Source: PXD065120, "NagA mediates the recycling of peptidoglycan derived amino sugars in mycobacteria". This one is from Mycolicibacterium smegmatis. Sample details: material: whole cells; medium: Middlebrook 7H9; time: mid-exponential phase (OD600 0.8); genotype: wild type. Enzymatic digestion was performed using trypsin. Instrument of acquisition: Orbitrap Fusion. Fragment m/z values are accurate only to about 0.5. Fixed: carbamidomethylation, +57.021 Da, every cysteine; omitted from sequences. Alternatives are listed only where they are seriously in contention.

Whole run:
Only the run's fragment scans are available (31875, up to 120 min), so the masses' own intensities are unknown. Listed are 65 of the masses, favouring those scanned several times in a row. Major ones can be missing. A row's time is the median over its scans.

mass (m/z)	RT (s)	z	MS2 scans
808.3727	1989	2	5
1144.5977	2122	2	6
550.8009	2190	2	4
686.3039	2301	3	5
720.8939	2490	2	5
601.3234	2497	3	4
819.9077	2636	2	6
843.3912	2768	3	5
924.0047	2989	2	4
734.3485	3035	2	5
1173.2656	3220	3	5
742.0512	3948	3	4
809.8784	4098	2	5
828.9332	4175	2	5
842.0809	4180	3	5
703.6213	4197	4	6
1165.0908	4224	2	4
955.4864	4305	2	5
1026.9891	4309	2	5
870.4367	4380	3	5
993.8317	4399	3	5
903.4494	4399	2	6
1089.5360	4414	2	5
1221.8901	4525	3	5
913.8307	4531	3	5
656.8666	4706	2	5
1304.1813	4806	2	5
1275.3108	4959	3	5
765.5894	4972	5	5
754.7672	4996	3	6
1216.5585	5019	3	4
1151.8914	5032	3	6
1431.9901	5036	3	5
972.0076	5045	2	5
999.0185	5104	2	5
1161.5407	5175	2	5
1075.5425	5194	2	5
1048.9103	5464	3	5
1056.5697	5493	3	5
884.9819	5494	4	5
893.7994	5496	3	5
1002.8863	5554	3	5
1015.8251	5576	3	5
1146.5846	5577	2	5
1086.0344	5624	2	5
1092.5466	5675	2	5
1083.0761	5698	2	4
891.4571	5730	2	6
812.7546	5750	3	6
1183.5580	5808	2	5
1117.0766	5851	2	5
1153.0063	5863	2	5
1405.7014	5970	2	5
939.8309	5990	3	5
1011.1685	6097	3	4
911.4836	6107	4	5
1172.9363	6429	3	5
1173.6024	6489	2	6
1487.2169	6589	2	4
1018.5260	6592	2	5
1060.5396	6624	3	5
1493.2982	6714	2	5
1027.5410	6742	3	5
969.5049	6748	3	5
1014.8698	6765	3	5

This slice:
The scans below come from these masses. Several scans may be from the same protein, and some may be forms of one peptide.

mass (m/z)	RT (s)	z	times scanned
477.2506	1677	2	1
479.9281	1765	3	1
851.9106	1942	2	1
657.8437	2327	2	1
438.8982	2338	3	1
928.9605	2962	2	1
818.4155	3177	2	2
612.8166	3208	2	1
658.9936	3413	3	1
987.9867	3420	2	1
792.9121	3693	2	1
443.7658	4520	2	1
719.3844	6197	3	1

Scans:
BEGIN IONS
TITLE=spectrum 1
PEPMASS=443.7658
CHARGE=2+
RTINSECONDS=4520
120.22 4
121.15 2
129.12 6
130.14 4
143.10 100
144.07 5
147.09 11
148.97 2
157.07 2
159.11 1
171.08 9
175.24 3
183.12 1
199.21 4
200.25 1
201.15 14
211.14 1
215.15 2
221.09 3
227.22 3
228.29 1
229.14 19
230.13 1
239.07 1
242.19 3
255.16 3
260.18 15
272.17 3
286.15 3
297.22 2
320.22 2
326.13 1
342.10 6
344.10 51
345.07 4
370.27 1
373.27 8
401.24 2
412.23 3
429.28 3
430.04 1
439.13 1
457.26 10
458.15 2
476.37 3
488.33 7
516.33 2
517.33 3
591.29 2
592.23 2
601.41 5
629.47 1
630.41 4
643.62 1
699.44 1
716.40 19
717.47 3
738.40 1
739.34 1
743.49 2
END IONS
Ions assigned:
mz,ion
143.10,a2
716.40,y6
260.18,y2
147.09,y1
171.08,b2
373.27,y3
488.33,y4
129.12,y1-H2O
601.41,y5
286.15,b3
717.47,y6 M+1
242.19,y2-H2O
Matches: {"GIDLDLLK": "very high, 99%"}

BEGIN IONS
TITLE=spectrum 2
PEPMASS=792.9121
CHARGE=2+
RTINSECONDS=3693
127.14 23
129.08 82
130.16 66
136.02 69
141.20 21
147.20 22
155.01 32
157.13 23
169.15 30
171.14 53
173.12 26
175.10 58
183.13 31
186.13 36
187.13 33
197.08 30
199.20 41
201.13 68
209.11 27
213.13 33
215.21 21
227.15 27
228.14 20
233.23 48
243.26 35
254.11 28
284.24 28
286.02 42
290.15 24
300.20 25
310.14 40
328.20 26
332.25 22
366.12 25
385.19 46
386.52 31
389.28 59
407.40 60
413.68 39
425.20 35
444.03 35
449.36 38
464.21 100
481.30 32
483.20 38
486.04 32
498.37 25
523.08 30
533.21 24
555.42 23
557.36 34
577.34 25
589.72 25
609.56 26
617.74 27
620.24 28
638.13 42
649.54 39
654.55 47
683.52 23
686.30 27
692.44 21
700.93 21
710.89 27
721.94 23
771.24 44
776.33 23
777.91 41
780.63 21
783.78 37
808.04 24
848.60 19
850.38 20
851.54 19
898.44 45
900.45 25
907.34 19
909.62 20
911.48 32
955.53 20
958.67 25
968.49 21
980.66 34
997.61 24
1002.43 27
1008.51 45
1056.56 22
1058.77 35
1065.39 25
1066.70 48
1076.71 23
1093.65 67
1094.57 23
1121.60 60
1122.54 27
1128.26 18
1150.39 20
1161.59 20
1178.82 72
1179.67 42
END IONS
Ions assigned:
mz,ion
464.21,y4
129.08,y1-H2O
1178.82,b11
136.02,Imm-Y
407.40,y3
1121.60,b10
389.28,y3-H2O
1008.51,b9
1179.67,b11 M+1
310.14,y2
783.78,precursor-H2O++
1122.54,b10 M+1
577.34,y5
147.20,y1
1161.59,b11-NH3
850.38,b7
Matches: {"GFRVEFNSALGPYK": "very high, 99%"}

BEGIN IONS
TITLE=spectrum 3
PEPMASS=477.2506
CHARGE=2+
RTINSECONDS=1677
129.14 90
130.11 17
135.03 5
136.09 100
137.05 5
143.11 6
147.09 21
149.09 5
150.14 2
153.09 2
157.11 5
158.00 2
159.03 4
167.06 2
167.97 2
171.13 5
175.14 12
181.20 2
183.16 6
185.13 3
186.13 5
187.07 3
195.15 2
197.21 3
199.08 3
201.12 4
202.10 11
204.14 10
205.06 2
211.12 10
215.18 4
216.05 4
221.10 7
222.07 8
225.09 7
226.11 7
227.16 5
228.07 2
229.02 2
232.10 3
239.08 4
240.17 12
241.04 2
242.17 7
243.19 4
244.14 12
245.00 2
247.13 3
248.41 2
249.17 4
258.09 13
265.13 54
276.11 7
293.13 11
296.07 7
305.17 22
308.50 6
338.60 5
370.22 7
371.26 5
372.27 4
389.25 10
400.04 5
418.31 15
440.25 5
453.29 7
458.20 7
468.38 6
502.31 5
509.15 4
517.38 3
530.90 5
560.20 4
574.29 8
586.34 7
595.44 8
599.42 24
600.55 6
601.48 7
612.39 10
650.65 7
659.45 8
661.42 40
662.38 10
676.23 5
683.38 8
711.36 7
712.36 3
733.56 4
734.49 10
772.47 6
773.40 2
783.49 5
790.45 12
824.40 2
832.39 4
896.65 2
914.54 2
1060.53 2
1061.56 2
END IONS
Ions assigned:
mz,ion
129.14,y1-H2O
265.13,a2
661.42,y7
305.17,y3
147.09,y1
418.31,y4
790.45,y8
293.13,b2
204.14,y2
662.38,y7 M+1
574.29,y6
772.47,y8-H2O
186.13,y2-H2O
517.38,y5
Matches: {"YESGVLTGK": "very high, 99%"}

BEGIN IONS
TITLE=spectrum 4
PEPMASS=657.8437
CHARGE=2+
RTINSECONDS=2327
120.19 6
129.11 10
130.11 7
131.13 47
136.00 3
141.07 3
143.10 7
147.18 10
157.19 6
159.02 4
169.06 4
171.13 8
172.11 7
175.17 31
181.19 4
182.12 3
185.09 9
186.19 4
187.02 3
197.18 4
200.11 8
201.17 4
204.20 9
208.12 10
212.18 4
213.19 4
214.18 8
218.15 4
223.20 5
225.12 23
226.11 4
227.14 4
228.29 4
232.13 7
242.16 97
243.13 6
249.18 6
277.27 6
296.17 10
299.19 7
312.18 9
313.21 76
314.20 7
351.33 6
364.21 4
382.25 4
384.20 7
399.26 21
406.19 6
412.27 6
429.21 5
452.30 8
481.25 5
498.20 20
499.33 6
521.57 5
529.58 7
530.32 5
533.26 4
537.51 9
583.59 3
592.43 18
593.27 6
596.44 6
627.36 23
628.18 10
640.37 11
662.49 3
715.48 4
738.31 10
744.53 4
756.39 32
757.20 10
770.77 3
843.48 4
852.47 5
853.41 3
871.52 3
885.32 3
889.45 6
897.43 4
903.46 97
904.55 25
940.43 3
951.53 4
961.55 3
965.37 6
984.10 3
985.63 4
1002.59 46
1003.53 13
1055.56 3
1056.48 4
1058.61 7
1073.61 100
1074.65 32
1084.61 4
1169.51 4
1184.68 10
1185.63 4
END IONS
Ions assigned:
mz,ion
1073.61,y9
242.16,b2
903.46,y7
313.21,b3
1002.59,y8
756.39,y6
1074.65,y9 M+1
175.17,y1
904.55,y7 M+1
627.36,y5
225.12,b2-NH3
399.26,y3
498.20,y4
592.43,y10-H2O++
296.17,b3-NH3
1184.68,y10-NH3
738.31,y6-H2O
757.20,y6 M+1
628.18,y5 M+1
312.18,y2
537.51,y9++
452.30,y7++
214.18,a2
384.20,a4
412.27,b4
499.33,y4 M+1
157.19,y1-H2O
120.19,Imm-F
481.25,y4-NH3
382.25,y3-NH3
1185.63,y10-NH3 M+1
1055.56,y9-H2O
Matches: {"LQAVFEEVSHR": "very high, 99%"}

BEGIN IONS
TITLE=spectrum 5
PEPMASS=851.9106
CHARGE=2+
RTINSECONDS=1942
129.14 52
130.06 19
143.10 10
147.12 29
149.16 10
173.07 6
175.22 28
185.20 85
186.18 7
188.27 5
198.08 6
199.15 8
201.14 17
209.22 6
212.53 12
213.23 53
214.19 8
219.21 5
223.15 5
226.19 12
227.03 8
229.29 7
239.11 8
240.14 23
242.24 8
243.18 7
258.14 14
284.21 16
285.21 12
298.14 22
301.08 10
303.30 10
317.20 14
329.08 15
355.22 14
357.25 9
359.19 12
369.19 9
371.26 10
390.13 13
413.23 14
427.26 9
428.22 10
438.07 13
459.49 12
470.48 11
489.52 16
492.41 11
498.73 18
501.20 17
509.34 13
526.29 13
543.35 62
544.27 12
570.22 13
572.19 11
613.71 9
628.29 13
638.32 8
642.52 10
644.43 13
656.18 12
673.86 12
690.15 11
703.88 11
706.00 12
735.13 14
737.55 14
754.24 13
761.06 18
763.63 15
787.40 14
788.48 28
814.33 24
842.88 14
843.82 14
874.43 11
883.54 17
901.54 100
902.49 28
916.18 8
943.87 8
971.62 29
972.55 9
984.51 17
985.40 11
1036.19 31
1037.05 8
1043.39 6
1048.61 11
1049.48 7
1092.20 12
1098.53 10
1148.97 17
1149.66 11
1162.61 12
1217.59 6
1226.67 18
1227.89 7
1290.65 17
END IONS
Ions assigned:
mz,ion
901.54,y8
185.20,a2
543.35,y5
213.23,b2
129.14,y1-H2O
147.12,y1
902.49,y8 M+1
1290.65,y12
284.21,b3
787.40,y7-NH3
842.88,precursor-H2O++
317.20,y3
413.23,b4
644.43,y6
526.29,y5-NH3
1162.61,y10
544.27,y5 M+1
1048.61,y9
638.32,b7-NH3
1049.48,y9 M+1
229.29,y2-NH3
Matches: {"IVAEGANM[Oxidation]PCTPEAVK": "very high, 99%"}

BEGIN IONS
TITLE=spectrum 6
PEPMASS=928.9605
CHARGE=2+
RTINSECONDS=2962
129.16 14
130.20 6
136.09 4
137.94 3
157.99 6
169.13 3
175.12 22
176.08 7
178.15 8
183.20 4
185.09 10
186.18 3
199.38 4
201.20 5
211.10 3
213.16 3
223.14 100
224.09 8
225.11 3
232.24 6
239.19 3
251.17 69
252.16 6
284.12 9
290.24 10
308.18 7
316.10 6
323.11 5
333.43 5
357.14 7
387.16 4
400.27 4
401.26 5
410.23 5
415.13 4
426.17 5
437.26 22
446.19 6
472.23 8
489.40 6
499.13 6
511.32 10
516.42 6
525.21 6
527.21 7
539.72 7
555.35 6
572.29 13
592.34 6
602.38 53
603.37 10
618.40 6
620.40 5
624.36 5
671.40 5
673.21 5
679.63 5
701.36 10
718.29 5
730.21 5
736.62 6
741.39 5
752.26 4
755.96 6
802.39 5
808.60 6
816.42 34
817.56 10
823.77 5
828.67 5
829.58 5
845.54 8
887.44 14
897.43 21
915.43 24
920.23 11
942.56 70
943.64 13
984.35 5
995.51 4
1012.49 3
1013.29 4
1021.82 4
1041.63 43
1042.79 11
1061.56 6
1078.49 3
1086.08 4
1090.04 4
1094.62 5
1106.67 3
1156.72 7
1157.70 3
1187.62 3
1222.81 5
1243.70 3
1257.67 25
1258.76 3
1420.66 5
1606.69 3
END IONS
Ions assigned:
mz,ion
223.14,a2
942.56,y10
251.17,b2
602.38,y6
1041.63,y11
816.42,b7
1257.67,y13
915.43,b8
175.12,y1
437.26,b4
897.43,b8-H2O
887.44,a8
943.64,y10 M+1
572.29,a5
920.23,precursor-H2O++
1042.79,y11 M+1
603.37,y6 M+1
701.36,b6
290.24,b3-H2O
817.56,b7 M+1
472.23,y5-NH3 or y10++
845.54,y9
1156.72,y12
308.18,b3
489.40,y5
316.10,y3-NH3
1420.66,y14
136.09,Imm-Y
1012.49,b9
1258.76,y13 M+1
1157.70,y12 M+1
Matches: {"HIGEYTDVPAGDIGVGTR": "very high, 99%"}

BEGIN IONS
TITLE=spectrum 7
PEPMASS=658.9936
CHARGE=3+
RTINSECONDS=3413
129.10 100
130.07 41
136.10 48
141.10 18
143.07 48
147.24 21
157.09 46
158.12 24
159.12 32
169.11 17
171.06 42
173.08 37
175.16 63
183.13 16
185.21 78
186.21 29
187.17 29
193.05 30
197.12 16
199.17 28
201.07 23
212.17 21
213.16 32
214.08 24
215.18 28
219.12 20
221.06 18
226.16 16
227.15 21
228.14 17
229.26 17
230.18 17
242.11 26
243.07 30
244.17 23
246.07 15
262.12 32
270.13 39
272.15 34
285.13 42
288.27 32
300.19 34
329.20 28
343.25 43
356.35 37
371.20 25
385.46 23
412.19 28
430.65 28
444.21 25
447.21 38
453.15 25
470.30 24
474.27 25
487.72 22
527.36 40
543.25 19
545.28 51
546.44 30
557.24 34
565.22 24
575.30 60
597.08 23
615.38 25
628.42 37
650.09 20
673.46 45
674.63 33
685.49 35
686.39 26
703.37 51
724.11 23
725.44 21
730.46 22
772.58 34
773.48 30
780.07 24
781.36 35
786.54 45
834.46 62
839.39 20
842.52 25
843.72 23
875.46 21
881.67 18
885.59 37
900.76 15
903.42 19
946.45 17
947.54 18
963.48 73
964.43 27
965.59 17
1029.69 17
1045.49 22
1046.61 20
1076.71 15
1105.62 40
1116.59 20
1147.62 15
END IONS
Ions assigned:
mz,ion
963.48,y8
175.16,y1
834.46,y7
575.30,y5
703.37,y6
157.09,y1-H2O
285.13,b3
171.06,b2
447.21,y4
356.35,b4
288.27,y5++
262.12,y2
964.43,y8 M+1
470.30,b6
903.42,y18++
946.45,y8-NH3
1147.62,y10
Matches: {"AVNAGGVATSALEMQQNASR": "very high, 99%"}

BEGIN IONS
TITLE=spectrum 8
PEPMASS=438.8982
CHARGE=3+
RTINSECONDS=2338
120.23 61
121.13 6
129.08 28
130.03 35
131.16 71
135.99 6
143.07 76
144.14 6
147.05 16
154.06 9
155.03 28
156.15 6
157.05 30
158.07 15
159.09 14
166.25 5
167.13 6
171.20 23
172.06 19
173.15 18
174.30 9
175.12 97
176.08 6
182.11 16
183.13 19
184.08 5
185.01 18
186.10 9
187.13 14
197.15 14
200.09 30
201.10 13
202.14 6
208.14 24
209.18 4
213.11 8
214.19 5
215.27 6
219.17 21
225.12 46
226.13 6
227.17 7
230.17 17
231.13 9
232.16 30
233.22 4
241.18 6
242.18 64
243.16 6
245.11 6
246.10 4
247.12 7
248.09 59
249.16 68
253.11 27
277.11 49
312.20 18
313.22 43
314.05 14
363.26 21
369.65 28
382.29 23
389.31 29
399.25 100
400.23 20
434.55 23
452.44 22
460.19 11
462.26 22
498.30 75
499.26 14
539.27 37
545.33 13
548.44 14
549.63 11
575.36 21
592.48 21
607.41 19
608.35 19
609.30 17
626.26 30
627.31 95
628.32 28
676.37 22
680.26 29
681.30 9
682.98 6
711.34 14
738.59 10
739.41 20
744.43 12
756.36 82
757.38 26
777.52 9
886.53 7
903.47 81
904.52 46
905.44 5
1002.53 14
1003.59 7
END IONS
Same neutral mass as scan 4, at another charge and at about the same time. Shared peaks include scan 4's y2, y3, y4, y5, y6, y7, y7++ and y8.
Ions assigned:
mz,ion
399.25,y3
175.12,y1
627.31,y5
756.36,y6
903.47,y7
498.30,y4
242.18,b2
120.23,Imm-F
225.12,b2-NH3
904.52,y7 M+1
313.22,b3
200.09,y3++
628.32,y5 M+1
757.38,y6 M+1
452.44,y7++
739.41,y6-NH3
400.23,y3 M+1
312.20,y2
499.26,y4 M+1
1002.53,y8
Matches: {"LQAVFEEVSHR": "very high, 99%"}

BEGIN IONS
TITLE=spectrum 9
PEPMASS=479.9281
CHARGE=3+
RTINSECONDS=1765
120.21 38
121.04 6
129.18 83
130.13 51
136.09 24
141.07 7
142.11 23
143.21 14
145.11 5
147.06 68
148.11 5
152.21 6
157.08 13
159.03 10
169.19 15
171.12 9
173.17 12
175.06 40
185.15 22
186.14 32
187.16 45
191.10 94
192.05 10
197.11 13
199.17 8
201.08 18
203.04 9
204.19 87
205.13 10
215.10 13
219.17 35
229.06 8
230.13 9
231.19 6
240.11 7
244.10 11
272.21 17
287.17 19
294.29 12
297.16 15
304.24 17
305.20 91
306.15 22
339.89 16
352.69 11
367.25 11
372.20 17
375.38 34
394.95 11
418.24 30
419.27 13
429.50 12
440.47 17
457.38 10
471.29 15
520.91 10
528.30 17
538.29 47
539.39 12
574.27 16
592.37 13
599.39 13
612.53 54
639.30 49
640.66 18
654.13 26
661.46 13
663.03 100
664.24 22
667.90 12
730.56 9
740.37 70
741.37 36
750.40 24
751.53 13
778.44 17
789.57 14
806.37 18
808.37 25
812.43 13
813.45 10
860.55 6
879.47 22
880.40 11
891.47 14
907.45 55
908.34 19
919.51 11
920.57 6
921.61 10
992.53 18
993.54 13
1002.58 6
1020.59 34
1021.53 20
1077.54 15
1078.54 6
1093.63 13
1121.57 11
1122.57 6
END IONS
Relative to scan 3, the neutral mass is about 484.28 Da heavier. The peaks in common include scan 3's y1, y2, y3, y4, y6 and y7.
Ions assigned:
mz,ion
663.03,y12++
305.20,y3
204.19,y2
129.18,y1-H2O
147.06,y1
612.53,y11++
187.16,a2
1020.59,b9
186.14,y2-H2O
418.24,y4
136.09,Imm-Y
1021.53,b9 M+1
287.17,y3-H2O
574.27,y6
197.11,b2-H2O
661.46,y7
215.10,b2
1002.58,b9-H2O
Matches: {"ITNRYESGVLTGK": "very high, 99%"}

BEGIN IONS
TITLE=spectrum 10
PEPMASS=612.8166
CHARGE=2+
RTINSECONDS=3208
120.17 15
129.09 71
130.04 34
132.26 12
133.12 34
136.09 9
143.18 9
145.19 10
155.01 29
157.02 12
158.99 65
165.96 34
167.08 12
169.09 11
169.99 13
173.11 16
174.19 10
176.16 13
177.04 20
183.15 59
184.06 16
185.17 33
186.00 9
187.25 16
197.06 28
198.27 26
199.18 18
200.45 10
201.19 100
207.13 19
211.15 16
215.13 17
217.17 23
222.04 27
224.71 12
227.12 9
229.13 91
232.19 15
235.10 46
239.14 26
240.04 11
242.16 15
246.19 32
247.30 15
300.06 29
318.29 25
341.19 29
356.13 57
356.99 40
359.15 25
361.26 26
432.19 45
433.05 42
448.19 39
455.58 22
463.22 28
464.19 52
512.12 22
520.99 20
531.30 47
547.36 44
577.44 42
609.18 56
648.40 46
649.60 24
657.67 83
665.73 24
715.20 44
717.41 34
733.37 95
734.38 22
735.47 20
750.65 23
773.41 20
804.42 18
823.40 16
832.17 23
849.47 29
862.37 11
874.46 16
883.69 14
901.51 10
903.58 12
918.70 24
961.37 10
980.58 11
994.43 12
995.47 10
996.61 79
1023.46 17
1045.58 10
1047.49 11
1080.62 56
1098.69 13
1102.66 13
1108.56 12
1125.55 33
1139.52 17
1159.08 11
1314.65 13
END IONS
Ions assigned:
mz,ion
201.19,a2
229.13,b2
996.61,y9
129.09,y1-H2O
464.19,y4
648.40,y6 or b6
577.44,y5
1125.55,y10
849.47,y8
211.15,b2-H2O
120.17,Imm-F
136.09,Imm-Y
Matches: {"VEFNSALGPYK": "very high, 99%"}

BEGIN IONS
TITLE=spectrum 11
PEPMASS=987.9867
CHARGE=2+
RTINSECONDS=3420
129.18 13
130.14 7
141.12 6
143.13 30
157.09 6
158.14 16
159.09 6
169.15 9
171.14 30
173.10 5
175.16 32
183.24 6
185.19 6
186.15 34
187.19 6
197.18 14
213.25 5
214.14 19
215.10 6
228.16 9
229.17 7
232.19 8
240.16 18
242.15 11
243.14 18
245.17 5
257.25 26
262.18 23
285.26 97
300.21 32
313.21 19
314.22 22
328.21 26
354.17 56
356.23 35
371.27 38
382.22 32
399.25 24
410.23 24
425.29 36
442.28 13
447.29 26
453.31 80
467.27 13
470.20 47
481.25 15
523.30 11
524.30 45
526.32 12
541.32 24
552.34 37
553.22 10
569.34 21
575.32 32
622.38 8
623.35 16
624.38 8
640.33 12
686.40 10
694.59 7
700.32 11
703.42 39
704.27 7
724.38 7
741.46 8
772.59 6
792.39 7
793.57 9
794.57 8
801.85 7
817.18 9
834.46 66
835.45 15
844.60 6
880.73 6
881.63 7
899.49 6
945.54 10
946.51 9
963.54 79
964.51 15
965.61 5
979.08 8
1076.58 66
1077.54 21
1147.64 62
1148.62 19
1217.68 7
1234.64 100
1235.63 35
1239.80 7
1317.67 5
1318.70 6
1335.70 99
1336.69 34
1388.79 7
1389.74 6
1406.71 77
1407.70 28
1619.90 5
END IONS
Same neutral mass as scan 7, in a different charge state and at about the same time. The peaks in common include scan 7's y1, y2, y4, y5, y6, y7, y8 and y10.
Ions assigned:
mz,ion
1234.64,y11
1335.70,y12
285.26,b3
453.31,b6-NH3
963.54,y8
1406.71,y13
834.46,y7
1076.58,y9
1147.64,y10
470.20,b6
703.42,y6
552.34,b7-NH3
1235.63,y11 M+1
356.23,b4
1336.69,y12 M+1
575.32,y5
175.16,y1
143.13,a2
171.14,b2
1407.70,y13 M+1
447.29,y4
328.21,a4
257.25,a3
541.32,a7
262.18,y2
569.34,b7
1077.54,y9 M+1
1148.62,y10 M+1
623.35,b8-NH3
158.14,y1-NH3
964.51,y8 M+1
835.45,y7 M+1
442.28,a6
640.33,b8
553.22,b7-NH3 M+1
686.40,y6-NH3
945.54,y8-H2O
741.46,b9
622.38,b8-H2O
979.08,precursor-H2O++
624.38,b8-NH3 M+1
1388.79,y13-H2O
704.27,y6 M+1
724.38,b9-NH3
1217.68,y11-NH3
881.63,b11-H2O
1318.70,y12-NH3
157.09,y1-H2O
899.49,b11
1317.67,y12-H2O
245.17,y2-NH3
1619.90,y16
Matches: {"AVNAGGVATSALEMQQNASR": "very high, 99%"}

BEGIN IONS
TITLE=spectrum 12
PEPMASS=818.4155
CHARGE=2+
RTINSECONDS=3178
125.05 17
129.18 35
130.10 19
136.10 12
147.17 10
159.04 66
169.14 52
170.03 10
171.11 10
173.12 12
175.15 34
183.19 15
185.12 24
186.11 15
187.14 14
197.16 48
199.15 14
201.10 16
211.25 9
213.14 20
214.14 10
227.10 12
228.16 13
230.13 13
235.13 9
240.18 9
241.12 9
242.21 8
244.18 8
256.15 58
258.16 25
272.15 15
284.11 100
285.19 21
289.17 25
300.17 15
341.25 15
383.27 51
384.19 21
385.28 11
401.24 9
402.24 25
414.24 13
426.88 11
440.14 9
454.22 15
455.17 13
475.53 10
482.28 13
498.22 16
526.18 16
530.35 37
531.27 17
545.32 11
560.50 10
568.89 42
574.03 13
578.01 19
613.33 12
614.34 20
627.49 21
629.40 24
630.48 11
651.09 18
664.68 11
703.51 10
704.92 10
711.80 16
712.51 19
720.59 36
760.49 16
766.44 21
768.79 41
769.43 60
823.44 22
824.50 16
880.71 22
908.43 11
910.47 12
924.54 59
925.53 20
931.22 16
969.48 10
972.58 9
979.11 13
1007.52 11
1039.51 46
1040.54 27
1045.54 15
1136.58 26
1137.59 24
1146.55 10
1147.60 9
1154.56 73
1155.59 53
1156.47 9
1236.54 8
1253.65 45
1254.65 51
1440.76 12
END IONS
Ions assigned:
mz,ion
1154.56,y10
159.04,Imm-W
924.54,y8
1155.59,y10 M+1
169.14,a2
383.27,b3
197.16,b2
1039.51,y9
1253.65,y11
768.79,y13++
530.35,y4
720.59,y12++
175.15,y1
1040.54,y9 M+1
1136.58,y10-H2O
289.17,y2
402.24,y3
629.40,y5
823.44,y7
627.49,y11++
766.44,y6
925.53,y8 M+1
578.01,y10++
531.27,y4 M+1
272.15,y2-NH3
482.28,b4
630.48,y5 M+1
1007.52,b9
Matches: {"VPWVDDTGHVQINR": "very high, 99%"}

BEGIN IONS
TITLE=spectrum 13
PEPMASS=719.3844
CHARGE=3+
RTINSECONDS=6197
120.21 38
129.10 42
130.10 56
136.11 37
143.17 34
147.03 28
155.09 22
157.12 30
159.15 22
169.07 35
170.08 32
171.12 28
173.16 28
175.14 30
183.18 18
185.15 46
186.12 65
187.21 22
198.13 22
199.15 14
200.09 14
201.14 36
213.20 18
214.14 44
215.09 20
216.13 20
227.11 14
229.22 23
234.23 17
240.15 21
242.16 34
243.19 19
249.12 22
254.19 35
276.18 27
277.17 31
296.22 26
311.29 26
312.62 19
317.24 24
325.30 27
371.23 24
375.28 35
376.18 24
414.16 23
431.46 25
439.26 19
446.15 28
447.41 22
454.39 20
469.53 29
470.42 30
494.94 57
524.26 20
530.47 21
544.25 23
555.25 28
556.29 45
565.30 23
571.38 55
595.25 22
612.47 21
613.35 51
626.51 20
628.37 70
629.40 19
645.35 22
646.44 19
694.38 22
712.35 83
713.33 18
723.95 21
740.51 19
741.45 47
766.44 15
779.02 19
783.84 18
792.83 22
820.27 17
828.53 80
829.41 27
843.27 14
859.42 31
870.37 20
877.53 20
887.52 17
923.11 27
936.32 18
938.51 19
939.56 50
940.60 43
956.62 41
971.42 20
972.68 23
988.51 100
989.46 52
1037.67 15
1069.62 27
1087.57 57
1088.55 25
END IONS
Ions assigned:
mz,ion
988.51,b8
712.35,b6
828.53,y8
628.37,y6
494.94,b8++
1087.57,b9
571.38,y5
989.46,b8 M+1
613.35,b5
741.45,y7
129.10,y1-H2O
956.62,y9
120.21,Imm-F
375.28,y3
859.42,b7
277.17,b2
147.03,y1
276.18,y2
829.41,y8 M+1
1069.62,y10
1088.55,b9 M+1
371.23,y7++
414.16,b3
544.25,b9++
694.38,b6-H2O
249.12,a2
524.26,b4-H2O
971.42,b8-NH3
629.40,y6 M+1
713.33,b6 M+1
Matches: {"EFHQAVFEVLQSLGPVVEK": "very high, 99%"}

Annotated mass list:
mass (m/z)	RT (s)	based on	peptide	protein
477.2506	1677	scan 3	YESGVLTGK	Glutamate dehydrogenase (I7GFB9)
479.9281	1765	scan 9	ITNRYESGVLTGK	Glutamate dehydrogenase (I7GFB9)
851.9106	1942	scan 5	IVAEGANM[Oxidation]PCTPEAVK	Glutamate dehydrogenase (I7GFB9)
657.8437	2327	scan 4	LQAVFEEVSHR	Glutamate dehydrogenase (I7GFB9)
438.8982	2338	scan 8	LQAVFEEVSHR	Glutamate dehydrogenase (I7GFB9)
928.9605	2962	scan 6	HIGEYTDVPAGDIGVGTR	Glutamate dehydrogenase (I7GFB9)
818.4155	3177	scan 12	VPWVDDTGHVQINR	Glutamate dehydrogenase (I7GFB9)
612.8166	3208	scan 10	VEFNSALGPYK	Glutamate dehydrogenase (I7GFB9)
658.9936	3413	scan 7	AVNAGGVATSALEMQQNASR	Glutamate dehydrogenase (I7GFB9)
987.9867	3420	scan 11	AVNAGGVATSALEMQQNASR	Glutamate dehydrogenase (I7GFB9)
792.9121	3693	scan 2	GFRVEFNSALGPYK	Glutamate dehydrogenase (I7GFB9)
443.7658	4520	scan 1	GIDLDLLK	Glutamate dehydrogenase (I7GFB9)
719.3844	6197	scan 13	EFHQAVFEVLQSLGPVVEK	Glutamate dehydrogenase (I7GFB9)

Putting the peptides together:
- Scans 1, 2, 3, 4, 5, 6, 7, 8, 9, 10, 11, 12 and 13: 11 peptides of Glutamate dehydrogenase (MSMEI_5292, I7GFB9). These scans cover residues 8-18, 24-42, 66-93, 158-175, 187-199, 275-282, 343-358 and 372-391 of its 449 residues.